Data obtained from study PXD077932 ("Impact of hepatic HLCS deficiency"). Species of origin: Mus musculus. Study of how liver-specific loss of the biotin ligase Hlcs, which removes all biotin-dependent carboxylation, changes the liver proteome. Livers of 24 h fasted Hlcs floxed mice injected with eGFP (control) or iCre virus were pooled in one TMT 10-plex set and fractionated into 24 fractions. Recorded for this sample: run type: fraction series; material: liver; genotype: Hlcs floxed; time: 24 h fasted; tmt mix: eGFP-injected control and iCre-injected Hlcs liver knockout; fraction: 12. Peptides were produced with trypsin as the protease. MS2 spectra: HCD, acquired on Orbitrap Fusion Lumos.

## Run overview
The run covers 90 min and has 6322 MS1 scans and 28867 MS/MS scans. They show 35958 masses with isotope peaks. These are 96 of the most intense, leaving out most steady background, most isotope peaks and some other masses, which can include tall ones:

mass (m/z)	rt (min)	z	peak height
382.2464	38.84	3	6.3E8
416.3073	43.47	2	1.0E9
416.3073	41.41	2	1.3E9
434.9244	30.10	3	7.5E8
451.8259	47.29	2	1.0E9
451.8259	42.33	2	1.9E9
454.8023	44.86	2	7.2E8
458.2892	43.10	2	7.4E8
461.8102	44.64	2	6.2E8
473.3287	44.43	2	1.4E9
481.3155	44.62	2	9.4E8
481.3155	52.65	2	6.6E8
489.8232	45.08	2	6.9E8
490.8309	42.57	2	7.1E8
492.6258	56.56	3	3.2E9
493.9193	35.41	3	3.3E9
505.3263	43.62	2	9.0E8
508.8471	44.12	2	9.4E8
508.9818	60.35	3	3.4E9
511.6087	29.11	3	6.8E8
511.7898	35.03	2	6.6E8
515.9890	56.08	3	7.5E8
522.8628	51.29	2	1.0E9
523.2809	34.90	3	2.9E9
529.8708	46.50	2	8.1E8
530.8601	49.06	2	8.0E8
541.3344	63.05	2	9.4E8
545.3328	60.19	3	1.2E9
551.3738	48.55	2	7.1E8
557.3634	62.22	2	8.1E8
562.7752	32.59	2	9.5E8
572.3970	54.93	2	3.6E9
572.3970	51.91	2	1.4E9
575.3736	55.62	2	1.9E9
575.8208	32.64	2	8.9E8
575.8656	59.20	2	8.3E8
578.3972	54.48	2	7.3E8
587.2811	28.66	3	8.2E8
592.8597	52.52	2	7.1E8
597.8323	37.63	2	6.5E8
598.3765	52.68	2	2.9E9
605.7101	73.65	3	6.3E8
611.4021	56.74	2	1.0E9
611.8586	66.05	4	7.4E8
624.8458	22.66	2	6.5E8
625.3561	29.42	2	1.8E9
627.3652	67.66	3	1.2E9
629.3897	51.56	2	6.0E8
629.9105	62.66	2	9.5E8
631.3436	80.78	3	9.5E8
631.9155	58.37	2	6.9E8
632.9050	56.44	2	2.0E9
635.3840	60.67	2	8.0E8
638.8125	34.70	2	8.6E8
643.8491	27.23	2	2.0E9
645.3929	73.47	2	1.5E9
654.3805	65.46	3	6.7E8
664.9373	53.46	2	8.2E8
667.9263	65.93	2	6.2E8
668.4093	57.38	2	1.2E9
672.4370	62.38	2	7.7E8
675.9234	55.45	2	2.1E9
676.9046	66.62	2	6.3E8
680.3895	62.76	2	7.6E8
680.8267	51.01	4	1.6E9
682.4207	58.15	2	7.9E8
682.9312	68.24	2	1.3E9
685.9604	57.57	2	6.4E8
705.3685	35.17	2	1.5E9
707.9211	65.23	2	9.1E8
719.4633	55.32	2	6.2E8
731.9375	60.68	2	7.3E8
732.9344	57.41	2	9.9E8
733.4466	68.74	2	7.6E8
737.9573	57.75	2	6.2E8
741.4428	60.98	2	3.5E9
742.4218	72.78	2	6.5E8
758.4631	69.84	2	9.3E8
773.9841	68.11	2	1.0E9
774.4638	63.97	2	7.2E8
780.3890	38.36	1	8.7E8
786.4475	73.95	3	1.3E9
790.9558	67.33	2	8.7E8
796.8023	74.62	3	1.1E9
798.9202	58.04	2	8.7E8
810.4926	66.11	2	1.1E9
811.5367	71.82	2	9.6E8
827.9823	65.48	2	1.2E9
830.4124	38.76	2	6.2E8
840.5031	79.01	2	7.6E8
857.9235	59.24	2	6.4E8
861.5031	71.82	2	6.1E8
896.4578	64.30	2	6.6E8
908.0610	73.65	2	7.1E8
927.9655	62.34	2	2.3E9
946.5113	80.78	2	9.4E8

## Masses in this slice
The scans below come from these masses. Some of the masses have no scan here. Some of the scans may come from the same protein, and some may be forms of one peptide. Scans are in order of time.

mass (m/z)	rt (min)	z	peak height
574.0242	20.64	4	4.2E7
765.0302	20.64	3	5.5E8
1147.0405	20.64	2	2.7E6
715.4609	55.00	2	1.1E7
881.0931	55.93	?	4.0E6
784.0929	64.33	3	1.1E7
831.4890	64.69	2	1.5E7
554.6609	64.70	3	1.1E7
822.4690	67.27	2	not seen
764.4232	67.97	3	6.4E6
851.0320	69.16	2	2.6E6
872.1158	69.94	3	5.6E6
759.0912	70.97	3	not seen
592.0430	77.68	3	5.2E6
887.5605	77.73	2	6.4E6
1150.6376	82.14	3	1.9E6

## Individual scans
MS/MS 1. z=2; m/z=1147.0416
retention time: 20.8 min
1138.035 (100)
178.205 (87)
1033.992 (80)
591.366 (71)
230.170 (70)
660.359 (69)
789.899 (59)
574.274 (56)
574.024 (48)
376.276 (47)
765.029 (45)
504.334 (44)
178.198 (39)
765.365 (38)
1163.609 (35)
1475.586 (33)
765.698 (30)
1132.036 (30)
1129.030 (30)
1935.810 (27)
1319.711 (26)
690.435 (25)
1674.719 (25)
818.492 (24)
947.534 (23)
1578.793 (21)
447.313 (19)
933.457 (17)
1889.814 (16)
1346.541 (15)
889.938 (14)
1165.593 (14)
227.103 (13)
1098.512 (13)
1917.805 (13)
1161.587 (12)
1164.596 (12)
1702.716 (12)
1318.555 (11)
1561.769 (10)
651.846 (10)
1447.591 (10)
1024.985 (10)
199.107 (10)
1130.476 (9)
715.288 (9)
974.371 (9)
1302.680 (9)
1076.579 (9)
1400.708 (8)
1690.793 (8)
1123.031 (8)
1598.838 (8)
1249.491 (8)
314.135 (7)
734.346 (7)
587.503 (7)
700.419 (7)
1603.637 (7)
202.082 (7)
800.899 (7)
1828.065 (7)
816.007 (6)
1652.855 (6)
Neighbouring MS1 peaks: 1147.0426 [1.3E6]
Peak assignments: y1 +K[TMT6plex] at 376.276; y2 +A at 447.313; y3 +G at 504.334; y4 +S at 591.366; y5 +V at 690.435; y6 +Q at 818.492; y7 +E at 947.534; y8 +E at 1076.579; y9 +S at 1163.609; y10 +R at 1319.711; y10^2+ at 660.359; y13 +GSD at 1578.793; y13^2+ at 789.899; y15^2+ +AE at 889.938; y16^2+ +S at 933.457; y18^2+ +SN at 1033.992; y19^2+ +E at 1098.512; b2 +PE at 227.103; b3 +S at 314.135; b7 at 715.288; b10 +GSD at 974.371; b11 +R at 1130.476; b13 +SE at 1346.541; b14 +E at 1475.586; b15 +Q at 1603.637; b16 +V at 1702.716; b19 +SGA at 1917.805; y10-NH3 at 1302.680; y10-NH3^2+ at 651.846; y13-NH3 at 1561.769; y14-NH3 at 1690.793; y18-H2O^2+ at 1024.985; a2 at 199.107; a13 at 1318.555; a14 at 1447.591; a16 at 1674.719; a19 at 1889.814; prec-H2O^2+ at 1138.035; SN internal at 202.082; intact tag at 230.170
Ranking:
1. PESNSAEGSDRSEEQVSGAK[TMT6plex] - very strong, 99%

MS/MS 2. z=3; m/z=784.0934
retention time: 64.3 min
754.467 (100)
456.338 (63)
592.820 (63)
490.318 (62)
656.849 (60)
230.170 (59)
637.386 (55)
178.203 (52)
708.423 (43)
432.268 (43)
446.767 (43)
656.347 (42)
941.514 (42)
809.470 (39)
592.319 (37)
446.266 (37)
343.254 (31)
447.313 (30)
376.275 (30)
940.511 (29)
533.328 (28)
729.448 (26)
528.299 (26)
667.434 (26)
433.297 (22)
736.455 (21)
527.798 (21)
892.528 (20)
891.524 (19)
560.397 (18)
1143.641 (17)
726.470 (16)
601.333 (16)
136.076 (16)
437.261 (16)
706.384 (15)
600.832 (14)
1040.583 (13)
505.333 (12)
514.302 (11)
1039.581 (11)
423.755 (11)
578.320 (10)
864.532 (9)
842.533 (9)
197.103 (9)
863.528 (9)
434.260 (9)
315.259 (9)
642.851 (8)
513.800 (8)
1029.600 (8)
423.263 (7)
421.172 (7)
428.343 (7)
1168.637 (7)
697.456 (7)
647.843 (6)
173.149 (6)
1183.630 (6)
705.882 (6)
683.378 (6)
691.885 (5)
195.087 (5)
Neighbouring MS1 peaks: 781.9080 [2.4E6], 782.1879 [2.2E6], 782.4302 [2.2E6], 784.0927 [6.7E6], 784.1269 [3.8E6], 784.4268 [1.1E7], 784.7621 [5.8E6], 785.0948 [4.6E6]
Peak assignments: y1 +K[TMT6plex] at 376.275; y2 +G at 433.297; y3 +G at 490.318; y4 +F at 637.386; y5 +A at 708.423; y6 +T at 809.470; y7 +M at 940.511; y8 +V at 1039.581; b1 +[TMT6plex]-L at 343.254; b2 +L at 456.338; b4 +PN at 667.434; b5 +S at 754.467; b6 +H at 891.524; b6^2+ at 446.266; b7^2+ +Y at 527.798; b8 +E at 1183.630; b8^2+ at 592.319; b9^2+ +Q at 656.347; b10^2+ +V at 705.882; b5-H2O at 736.455; b6-H2O^2+ at 437.261; a1 at 315.259; a2 at 428.343; a5 at 726.470; a6 at 863.528; YEQ internal at 421.172; Imm-Y at 136.076; intact tag at 230.170; b7^2+ 13C at 528.299; b9^2+ 13C at 656.849; a6 13C at 864.532; b6 13C at 892.528; y8 13C at 1040.583
Ranking:
1. [TMT6plex]-LLPNSHYEQVMTAFGGK[TMT6plex] - very strong, 99%

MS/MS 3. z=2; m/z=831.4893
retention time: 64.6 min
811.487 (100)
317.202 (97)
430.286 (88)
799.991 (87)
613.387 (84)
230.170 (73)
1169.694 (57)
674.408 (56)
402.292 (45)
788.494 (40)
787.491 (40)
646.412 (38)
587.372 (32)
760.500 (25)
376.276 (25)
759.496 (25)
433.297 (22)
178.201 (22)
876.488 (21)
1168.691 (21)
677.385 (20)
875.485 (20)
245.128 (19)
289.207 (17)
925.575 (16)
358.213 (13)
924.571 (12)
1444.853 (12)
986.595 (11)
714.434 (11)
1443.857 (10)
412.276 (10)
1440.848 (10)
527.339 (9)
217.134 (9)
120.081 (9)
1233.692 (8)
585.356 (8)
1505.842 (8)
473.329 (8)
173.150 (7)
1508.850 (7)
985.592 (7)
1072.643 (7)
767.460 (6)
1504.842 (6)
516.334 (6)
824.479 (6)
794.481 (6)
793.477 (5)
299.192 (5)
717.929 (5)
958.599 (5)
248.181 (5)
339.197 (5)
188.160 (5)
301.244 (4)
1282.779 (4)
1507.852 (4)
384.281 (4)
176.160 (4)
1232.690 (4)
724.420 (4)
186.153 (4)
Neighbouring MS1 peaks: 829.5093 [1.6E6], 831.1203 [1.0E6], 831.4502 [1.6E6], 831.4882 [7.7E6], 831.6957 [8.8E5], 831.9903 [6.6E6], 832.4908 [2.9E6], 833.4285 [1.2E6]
Peak assignments: y1 +K[TMT6plex] at 376.276; y2 +G at 433.297; y4 +PM[Oxidation] at 677.385; y6 +PT at 875.485; y9 +PFL at 1232.690; b1 +[TMT6plex]-S at 317.202; b2 +L at 430.286; b3 +P at 527.339; b4 +F at 674.408; b5 +L at 787.491; b7 +PT at 985.592; y3-CH4SO at 516.334; y4-CH4SO at 613.387; y5-CH4SO at 714.434; y6-CH4SO at 811.487; y7-CH4SO at 924.571; y9-CH4SO at 1168.691; b2-H2O at 412.276; a1 at 289.207; a2 at 402.292; a4 at 646.412; a5 at 759.496; LPF internal at 358.213; Imm-F at 120.081; intact tag at 230.170; b5 13C at 788.494; y6 13C at 876.488
Ranking:
1. [TMT6plex]-SLPFLPTPM[Oxidation]GK[TMT6plex] - very strong, 98%

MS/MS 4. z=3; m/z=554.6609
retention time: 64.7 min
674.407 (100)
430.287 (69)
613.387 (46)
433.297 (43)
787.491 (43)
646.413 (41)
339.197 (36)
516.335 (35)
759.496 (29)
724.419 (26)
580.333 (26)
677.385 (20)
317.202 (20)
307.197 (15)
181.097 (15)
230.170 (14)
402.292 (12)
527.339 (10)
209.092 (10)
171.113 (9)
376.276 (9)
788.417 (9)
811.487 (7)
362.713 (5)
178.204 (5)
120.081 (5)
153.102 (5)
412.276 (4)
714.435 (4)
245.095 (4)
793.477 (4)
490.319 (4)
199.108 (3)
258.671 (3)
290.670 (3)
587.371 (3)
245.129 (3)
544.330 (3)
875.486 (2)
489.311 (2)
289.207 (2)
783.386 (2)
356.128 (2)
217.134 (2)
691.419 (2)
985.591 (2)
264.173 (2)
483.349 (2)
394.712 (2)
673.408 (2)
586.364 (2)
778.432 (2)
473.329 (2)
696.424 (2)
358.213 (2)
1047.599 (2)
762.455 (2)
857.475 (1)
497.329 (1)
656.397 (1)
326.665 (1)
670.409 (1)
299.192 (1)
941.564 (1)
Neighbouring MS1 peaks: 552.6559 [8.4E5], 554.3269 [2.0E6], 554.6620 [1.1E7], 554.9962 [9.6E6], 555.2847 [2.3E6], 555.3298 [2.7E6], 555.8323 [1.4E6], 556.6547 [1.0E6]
Same neutral mass as scan 3, in a different charge state and at about the same time. Shared peaks include scan 3's b3, b4, b5, b7, y1, y2, y4 and y6.
Peak assignments: y1 +K[TMT6plex] at 376.276; y2 +G at 433.297; y3 +M[Oxidation] at 580.333; y3^2+ at 290.670; y4 +P at 677.385; y4^2+ at 339.197; y5 +T at 778.432; y6 +P at 875.486; b1 +[TMT6plex]-S at 317.202; b2 +L at 430.287; b3 +P at 527.339; b4 +F at 674.407; b5 +L at 787.491; b7 +PT at 985.591; y3-CH4SO at 516.335; y3-CH4SO^2+ at 258.671; y4-CH4SO at 613.387; y4-CH4SO^2+ at 307.197; y5-CH4SO at 714.435; y6-CH4SO at 811.487; y6-H2O at 857.475; b2-H2O at 412.276; b4-H2O at 656.397; a1 at 289.207; a2 at 402.292; a4 at 646.413; a5 at 759.496; PT-CO internal at 171.113; PT-H2O internal at 181.097; PT internal at 199.108; PF-CO internal at 217.134; PM[Oxidation] internal at 245.095; PF internal at 245.129; LPF internal at 358.213; Imm-F at 120.081; intact tag at 230.170
Ranking:
1. [TMT6plex]-SLPFLPTPM[Oxidation]GK[TMT6plex] - very strong, 99%

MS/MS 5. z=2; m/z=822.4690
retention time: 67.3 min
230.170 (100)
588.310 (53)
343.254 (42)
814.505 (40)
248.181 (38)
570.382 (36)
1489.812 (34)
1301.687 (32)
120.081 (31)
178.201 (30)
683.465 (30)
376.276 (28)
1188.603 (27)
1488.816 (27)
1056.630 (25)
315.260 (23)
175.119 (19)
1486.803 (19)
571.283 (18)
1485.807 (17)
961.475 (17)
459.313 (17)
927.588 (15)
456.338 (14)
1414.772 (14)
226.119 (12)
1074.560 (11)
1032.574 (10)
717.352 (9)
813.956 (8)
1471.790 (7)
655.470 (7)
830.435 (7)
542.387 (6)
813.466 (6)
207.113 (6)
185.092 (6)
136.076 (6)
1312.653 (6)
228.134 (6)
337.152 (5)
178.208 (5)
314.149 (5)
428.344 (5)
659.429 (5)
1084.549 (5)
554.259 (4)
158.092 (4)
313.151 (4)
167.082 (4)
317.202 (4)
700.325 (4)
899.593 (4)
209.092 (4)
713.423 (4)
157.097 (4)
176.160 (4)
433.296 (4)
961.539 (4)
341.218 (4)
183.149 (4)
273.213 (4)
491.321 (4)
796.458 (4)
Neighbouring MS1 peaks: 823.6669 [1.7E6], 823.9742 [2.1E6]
Peak assignments: y1 +R at 175.119; y5 at 588.310; y6 +E at 717.352; y7 +I at 830.435; y8 +M at 961.475; y9 +I at 1074.560; y10 +N at 1188.603; y11 +L at 1301.687; b1 +[TMT6plex]-L at 343.254; b2 +L at 456.338; b3 +N at 570.382; b4 +I at 683.465; b5 +M at 814.505; b6 +I at 927.588; b7 +E at 1056.630; y1-NH3 at 158.092; y5-NH3 at 571.283; y6-NH3 at 700.325; a1 at 315.260; a2 at 428.344; a3 at 542.387; a4 at 655.470; a6 at 899.593; prec-H2O^2+ at 813.466; prec-NH3^2+ at 813.956; PQ internal at 226.119; LN internal at 228.134; PQS internal at 313.151; LNI internal at 341.218; intact tag at 230.170
Ranking:
1. [TMT6plex]-LLNIMIEPQSTR - very strong, 99%

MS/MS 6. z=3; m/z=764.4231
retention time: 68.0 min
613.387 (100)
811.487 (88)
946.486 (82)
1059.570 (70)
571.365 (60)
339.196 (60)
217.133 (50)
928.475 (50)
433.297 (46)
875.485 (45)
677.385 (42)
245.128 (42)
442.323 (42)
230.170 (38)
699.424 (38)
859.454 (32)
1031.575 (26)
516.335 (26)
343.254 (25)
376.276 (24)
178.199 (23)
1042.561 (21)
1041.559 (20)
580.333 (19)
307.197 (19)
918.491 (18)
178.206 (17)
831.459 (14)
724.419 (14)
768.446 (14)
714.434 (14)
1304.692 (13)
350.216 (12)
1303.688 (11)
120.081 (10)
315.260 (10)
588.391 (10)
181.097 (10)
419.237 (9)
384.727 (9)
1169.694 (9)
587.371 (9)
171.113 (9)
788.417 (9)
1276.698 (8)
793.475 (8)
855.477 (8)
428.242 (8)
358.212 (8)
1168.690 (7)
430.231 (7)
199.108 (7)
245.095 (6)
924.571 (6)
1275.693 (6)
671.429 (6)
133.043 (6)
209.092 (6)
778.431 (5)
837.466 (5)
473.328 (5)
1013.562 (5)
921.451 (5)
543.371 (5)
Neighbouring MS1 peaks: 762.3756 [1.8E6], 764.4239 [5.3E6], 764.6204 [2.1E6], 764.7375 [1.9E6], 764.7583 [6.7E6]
Compared with scan 3, the neutral mass is about 629.28 Da heavier. Shared peaks include that scan's y1, y2, y4 and y6. Moved by the same mass: scan 3's b1 to 946.486 (b6 here), b2 to 1059.570 (b7 here), b4 to 1303.688 (b9 here).
Peak assignments: y1 +K[TMT6plex] at 376.276; y2 +G at 433.297; y3 +M[Oxidation] at 580.333; y4 +P at 677.385; y4^2+ at 339.196; y5 +T at 778.431; y6 +P at 875.485; b1 +[TMT6plex]-L at 343.254; b2 +V at 442.323; b3 +E at 571.365; b4 +Q at 699.424; b5 +C[Carbamidomethyl] at 859.454; b6 +S at 946.486; b7 +L at 1059.570; b9 +PF at 1303.688; y3-CH4SO at 516.335; y4-CH4SO at 613.387; y4-CH4SO^2+ at 307.197; y5-CH4SO at 714.434; y6-CH4SO at 811.487; y7-CH4SO at 924.571; y9-CH4SO at 1168.690; y12-NH3^2+ at 788.417; b6-H2O at 928.475; b7-H2O at 1041.559; a1 at 315.260; a3 at 543.371; a4 at 671.429; a5 at 831.459; a6 at 918.491; a7 at 1031.575; a9 at 1275.693; PT-CO internal at 171.113; PT-H2O internal at 181.097; PT internal at 199.108; PF-CO internal at 217.133; PM[Oxidation] internal at 245.095; PF internal at 245.128; LPF internal at 358.212; Imm-F at 120.081; Imm-C(cam) at 133.043; intact tag at 230.170; b7-H2O 13C at 1042.561; y9-CH4SO 13C at 1169.694; a9 13C at 1276.698; b9 13C at 1304.692
Ranking:
1. [TMT6plex]-LVEQC[Carbamidomethyl]SLPFLPTPM[Oxidation]GK[TMT6plex] - very strong, 99%

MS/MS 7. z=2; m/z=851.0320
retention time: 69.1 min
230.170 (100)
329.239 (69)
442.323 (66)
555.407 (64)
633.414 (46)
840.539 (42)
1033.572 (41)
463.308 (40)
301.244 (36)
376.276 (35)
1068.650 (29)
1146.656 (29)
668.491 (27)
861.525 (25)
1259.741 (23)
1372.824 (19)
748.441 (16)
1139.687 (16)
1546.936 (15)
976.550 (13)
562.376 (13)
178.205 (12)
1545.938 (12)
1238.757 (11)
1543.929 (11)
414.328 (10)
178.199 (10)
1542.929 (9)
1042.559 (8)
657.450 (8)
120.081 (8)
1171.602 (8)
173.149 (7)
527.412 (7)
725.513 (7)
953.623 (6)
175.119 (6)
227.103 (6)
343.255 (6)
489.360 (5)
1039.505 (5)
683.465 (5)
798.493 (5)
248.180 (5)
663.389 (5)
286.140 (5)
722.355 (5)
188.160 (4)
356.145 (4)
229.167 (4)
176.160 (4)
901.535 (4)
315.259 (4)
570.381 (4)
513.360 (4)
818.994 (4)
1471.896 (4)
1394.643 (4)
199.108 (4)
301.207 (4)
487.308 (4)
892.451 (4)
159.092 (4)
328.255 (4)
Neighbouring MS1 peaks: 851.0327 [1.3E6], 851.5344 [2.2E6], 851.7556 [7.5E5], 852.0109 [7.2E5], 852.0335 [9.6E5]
Peak assignments: y1 +K[TMT6plex] at 376.276; y2 +S at 463.308; y3 +V at 562.376; y4 +A at 633.414; y5 +D at 748.441; y6 +I at 861.525; y7 +D at 976.550; y8 +G at 1033.572; y9 +L at 1146.656; y10 +L at 1259.741; y11 +I at 1372.824; b1 +[TMT6plex]-V at 329.239; b2 +I at 442.323; b3 +L at 555.407; b4 +L at 668.491; b5 +G at 725.513; b6 +D at 840.539; b7 +I at 953.623; b8 +D at 1068.650; b9 +A at 1139.687; b10 +V at 1238.757; a1 at 301.244; a2 at 414.328; a3 at 527.412; LGD internal at 286.140; intact tag at 230.170
Ranking:
1. [TMT6plex]-VILLGDIDAVSK[TMT6plex] - very strong, 99%

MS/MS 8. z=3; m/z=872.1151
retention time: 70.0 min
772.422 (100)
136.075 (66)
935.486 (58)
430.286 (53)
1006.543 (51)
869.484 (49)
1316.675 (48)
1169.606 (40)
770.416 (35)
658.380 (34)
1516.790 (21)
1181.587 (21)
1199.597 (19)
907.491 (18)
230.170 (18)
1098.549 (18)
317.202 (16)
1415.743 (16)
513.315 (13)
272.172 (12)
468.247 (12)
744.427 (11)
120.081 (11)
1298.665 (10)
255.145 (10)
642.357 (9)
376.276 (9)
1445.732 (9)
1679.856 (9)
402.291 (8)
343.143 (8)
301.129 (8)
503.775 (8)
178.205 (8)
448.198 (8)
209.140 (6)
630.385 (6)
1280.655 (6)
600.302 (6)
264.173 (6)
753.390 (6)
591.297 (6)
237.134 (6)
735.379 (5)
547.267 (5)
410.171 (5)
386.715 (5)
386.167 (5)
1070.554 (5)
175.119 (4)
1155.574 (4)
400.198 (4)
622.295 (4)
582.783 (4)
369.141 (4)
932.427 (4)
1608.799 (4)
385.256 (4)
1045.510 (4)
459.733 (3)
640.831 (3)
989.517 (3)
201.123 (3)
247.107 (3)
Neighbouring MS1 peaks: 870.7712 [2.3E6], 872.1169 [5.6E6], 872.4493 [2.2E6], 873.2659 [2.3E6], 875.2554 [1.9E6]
Peak assignments: y1 +R at 175.119; y2 +P at 272.172; y3 +L at 385.256; y4 +Q at 513.315; y5 +E at 642.357; y6 +Q at 770.416; y7 +V at 869.484; y8 +H at 1006.543; y8^2+ at 503.775; y9 +Y at 1169.606; y10 +F at 1316.675; y11 +V at 1415.743; y12 +T at 1516.790; y13 +Y at 1679.856; b1 +[TMT6plex]-S at 317.202; b2 +L at 430.286; b4 +PM at 658.380; b5 +N at 772.422; b6 +Y at 935.486; b7 +Y at 1098.549; b8 +T at 1199.597; b9 +V at 1298.665; b10 +F at 1445.732; b11 +Y at 1608.799; y2-NH3 at 255.145; y6-NH3 at 753.390; y8-NH3 at 989.517; b8-H2O at 1181.587; b9-H2O at 1280.655; a2 at 402.291; a4 at 630.385; a5 at 744.427; a6 at 907.491; a7 at 1070.554; TV internal at 201.123; HV-CO internal at 209.140; HV internal at 237.134; YH internal at 301.129; PMN internal at 343.143; QEQ internal at 386.167; YHV internal at 400.198; FYH internal at 448.198; EQLP internal at 468.247; VFYH internal at 547.267; Imm-F at 120.081; Imm-Y at 136.075; intact tag at 230.170
Ranking:
1. [TMT6plex]-SLPMNYYTVFYHVQEQLPR - very strong, 99%

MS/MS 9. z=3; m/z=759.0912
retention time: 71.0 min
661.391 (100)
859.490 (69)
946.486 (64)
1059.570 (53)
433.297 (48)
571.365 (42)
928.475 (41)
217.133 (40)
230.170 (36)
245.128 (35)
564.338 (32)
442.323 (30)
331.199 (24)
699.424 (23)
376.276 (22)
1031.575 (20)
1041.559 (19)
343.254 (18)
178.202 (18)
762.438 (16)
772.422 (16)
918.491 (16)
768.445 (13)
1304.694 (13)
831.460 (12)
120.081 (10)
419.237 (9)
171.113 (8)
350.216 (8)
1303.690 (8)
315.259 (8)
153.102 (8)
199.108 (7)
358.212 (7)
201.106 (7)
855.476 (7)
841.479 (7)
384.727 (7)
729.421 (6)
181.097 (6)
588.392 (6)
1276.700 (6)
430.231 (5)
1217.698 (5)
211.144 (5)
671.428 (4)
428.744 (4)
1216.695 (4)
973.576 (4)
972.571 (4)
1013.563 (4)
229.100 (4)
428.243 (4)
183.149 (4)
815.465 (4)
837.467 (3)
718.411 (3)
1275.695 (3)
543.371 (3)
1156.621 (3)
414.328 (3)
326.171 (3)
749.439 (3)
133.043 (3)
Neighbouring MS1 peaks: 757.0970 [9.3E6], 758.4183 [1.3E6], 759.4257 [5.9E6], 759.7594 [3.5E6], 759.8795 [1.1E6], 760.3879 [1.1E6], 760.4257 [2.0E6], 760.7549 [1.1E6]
Relative to scan 6, this peptide measures about 16.00 Da lighter. Recurring here: scan 6's b2, b3, b4, b6, b7, b9, y1 and y2. Moved by the same mass, divided by the ion's charge: scan 6's y3 to 564.338, y4 to 661.391, y4^2+ to 331.199, y5 to 762.438, y6 to 859.490.
Peak assignments: y1 +K[TMT6plex] at 376.276; y2 +G at 433.297; y3 +M at 564.338; y4 +P at 661.391; y4^2+ at 331.199; y5 +T at 762.438; y6 +P at 859.490; y7 +L at 972.571; y9 +PF at 1216.695; b1 +[TMT6plex]-L at 343.254; b2 +V at 442.323; b3 +E at 571.365; b4 +Q at 699.424; b6 +C[Carbamidomethyl]S at 946.486; b7 +L at 1059.570; b8 +P at 1156.621; b9 +F at 1303.690; y6-H2O at 841.479; b6-H2O at 928.475; b7-H2O at 1041.559; a1 at 315.259; a2 at 414.328; a3 at 543.371; a4 at 671.428; a6 at 918.491; a7 at 1031.575; a9 at 1275.695; PT-CO internal at 171.113; PT-H2O internal at 181.097; LP-CO internal at 183.149; PT internal at 199.108; PM-CO internal at 201.106; LP internal at 211.144; PF-CO internal at 217.133; PM internal at 229.100; PF internal at 245.128; LPF internal at 358.212; Imm-F at 120.081; Imm-C(cam) at 133.043; intact tag at 230.170; y7 13C at 973.576; y9 13C at 1217.698; b9 13C at 1304.694
Ranking:
1. [TMT6plex]-LVEQC[Carbamidomethyl]SLPFLPTPMGK[TMT6plex] - very strong, 99%

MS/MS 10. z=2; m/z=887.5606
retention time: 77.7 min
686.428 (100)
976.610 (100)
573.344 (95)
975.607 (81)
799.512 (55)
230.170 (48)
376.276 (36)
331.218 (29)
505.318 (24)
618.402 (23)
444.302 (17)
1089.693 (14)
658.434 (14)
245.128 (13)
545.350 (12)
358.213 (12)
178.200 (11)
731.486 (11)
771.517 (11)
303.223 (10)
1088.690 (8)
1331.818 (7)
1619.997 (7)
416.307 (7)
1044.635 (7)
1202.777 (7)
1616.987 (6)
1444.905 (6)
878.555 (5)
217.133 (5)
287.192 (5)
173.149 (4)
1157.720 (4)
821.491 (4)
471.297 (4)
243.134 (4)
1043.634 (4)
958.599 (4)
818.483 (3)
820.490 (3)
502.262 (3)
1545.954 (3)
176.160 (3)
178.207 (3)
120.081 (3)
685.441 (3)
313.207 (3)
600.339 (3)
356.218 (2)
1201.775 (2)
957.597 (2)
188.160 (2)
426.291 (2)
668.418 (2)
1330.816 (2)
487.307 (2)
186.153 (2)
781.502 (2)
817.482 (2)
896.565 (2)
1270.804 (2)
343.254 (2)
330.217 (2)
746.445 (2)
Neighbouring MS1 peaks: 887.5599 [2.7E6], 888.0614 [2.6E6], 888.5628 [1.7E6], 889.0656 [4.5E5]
Peak assignments: y1 +K[TMT6plex] at 376.276; y2 +E at 505.318; y3 +I at 618.402; y4 +I at 731.486; y5 +F at 878.555; y6 +P at 975.607; y7 +I at 1088.690; y8 +L at 1201.775; y9 +E at 1330.816; b1 +[TMT6plex]-T at 331.218; b2 +I at 444.302; b3 +E at 573.344; b4 +L at 686.428; b5 +I at 799.512; b6 +P at 896.565; b7 +F at 1043.634; y2-H2O at 487.307; y6-H2O at 957.597; b2-H2O at 426.291; b4-H2O at 668.418; b5-H2O at 781.502; a1 at 303.223; a2 at 416.307; a3 at 545.350; a4 at 658.434; a5 at 771.517; PF-CO internal at 217.133; IE internal at 243.134; PF internal at 245.128; IEL internal at 356.218; IPF internal at 358.213; LIPF internal at 471.297; PFIIE internal at 600.339; Imm-F at 120.081; intact tag at 230.170; y6 13C at 976.610
Ranking:
1. [TMT6plex]-TIELIPFIIEK[TMT6plex] - very strong, 99%

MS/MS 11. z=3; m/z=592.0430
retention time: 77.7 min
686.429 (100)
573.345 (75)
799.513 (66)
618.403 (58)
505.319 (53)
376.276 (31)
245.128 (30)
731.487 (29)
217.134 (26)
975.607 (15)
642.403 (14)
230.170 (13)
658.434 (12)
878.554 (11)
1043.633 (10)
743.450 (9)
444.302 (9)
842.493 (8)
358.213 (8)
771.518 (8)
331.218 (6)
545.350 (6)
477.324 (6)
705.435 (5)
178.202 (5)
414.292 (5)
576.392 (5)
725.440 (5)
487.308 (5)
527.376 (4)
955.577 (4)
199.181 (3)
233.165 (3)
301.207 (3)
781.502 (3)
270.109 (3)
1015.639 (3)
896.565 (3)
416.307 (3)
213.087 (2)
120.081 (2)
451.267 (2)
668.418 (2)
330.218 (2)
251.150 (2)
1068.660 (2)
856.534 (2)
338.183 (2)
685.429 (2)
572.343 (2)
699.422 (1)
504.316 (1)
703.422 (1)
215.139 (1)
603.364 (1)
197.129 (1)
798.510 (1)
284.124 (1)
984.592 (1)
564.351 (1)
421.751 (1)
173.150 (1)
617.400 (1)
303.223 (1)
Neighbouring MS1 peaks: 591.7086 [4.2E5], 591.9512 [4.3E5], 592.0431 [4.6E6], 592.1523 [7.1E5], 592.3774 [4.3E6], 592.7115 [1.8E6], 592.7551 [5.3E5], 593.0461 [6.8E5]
Same neutral mass as scan 10, at another charge and at about the same time. The peaks in common include scan 10's b6, b7, y1, y2, y3, y4, y5 and y6.
Peak assignments: y1 +K[TMT6plex] at 376.276; y2 +E at 505.319; y3 +I at 618.403; y4 +I at 731.487; y5 +F at 878.554; y6 +P at 975.607; b1 +[TMT6plex]-T at 331.218; b2 +I at 444.302; b3 +E at 573.345; b4 +L at 686.429; b5 +I at 799.513; b6 +P at 896.565; b7 +F at 1043.633; y2-H2O at 487.308; b4-H2O at 668.418; b5-H2O at 781.502; a1 at 303.223; a2 at 416.307; a3 at 545.350; a4 at 658.434; a5 at 771.518; a7 at 1015.639; PF-CO internal at 217.134; PF internal at 245.128; IPF internal at 358.213; Imm-F at 120.081; intact tag at 230.170
Ranking:
1. [TMT6plex]-TIELIPFIIEK[TMT6plex] - very strong, 99%

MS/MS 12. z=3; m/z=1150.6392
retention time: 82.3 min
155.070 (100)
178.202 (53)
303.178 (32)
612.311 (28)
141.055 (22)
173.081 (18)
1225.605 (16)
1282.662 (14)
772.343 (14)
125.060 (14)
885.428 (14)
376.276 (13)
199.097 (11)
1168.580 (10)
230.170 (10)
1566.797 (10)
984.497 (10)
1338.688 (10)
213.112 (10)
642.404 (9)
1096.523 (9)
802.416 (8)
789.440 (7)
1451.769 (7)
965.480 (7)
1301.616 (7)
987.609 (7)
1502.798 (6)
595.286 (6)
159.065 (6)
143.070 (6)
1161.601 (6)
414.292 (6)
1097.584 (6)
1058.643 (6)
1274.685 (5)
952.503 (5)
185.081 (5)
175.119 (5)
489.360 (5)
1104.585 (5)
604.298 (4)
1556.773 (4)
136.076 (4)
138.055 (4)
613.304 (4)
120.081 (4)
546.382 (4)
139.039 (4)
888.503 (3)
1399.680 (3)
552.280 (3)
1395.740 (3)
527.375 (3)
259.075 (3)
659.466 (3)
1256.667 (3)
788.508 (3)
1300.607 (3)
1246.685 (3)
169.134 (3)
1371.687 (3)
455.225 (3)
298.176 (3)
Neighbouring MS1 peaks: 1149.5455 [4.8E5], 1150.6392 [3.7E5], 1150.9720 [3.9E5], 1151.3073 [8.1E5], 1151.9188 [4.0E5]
Peak assignments: y1 +K[TMT6plex] at 376.276; y2 +I at 489.360; y3 +G at 546.382; y4 +L at 659.466; y5 +E at 788.508; y7 +AQ at 987.609; y8 +A at 1058.643; b5 at 802.416; b6 +Y at 965.480; b7 +M at 1096.523; b9 +FG at 1300.607; b10 +V at 1399.680; a10 at 1371.687; Imm-F at 120.081; Imm-Y at 136.076; intact tag at 230.170
Ranking:
1. [TMT6plex]-TQDVEYMFGVVGIPVTEIALAAQELGIK[TMT6plex] - strong, 90%

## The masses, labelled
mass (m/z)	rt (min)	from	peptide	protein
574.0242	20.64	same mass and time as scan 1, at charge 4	PESNSAEGSDRSEEQVSGAK[TMT6plex]	Hacl1
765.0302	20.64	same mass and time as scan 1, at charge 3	PESNSAEGSDRSEEQVSGAK[TMT6plex]	Hacl1
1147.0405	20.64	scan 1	PESNSAEGSDRSEEQVSGAK[TMT6plex]	Hacl1
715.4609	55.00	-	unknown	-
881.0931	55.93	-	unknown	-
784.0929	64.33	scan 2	[TMT6plex]-LLPNSHYEQVMTAFGGK[TMT6plex]	Hacl1
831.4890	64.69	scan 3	[TMT6plex]-SLPFLPTPM[Oxidation]GK[TMT6plex]	Hacl1
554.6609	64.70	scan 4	[TMT6plex]-SLPFLPTPM[Oxidation]GK[TMT6plex]	Hacl1
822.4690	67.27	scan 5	[TMT6plex]-LLNIMIEPQSTR	Hacl1
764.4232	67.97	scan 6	[TMT6plex]-LVEQC[Carbamidomethyl]SLPFLPTPM[Oxidation]GK[TMT6plex]	Hacl1
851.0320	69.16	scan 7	[TMT6plex]-VILLGDIDAVSK[TMT6plex]	Hacl1
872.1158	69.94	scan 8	[TMT6plex]-SLPMNYYTVFYHVQEQLPR	Hacl1
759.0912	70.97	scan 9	[TMT6plex]-LVEQC[Carbamidomethyl]SLPFLPTPMGK[TMT6plex]	Hacl1
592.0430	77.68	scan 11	[TMT6plex]-TIELIPFIIEK[TMT6plex]	Hacl1
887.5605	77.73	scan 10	[TMT6plex]-TIELIPFIIEK[TMT6plex]	Hacl1
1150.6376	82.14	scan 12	[TMT6plex]-TQDVEYMFGVVGIPVTEIALAAQELGIK[TMT6plex]	Hacl1

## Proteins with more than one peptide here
- Scans 1, 2, 3, 4, 5, 6, 7, 8, 9, 10, 11 and 12: 9 peptides of 2-hydroxyacyl-CoA lyase 1 (Hacl1, Q9QXE0). These scans cover residues 2-21, 29-56, 146-156, 239-254, 322-333, 375-393, 515-531 and 557-568 of its 581 residues.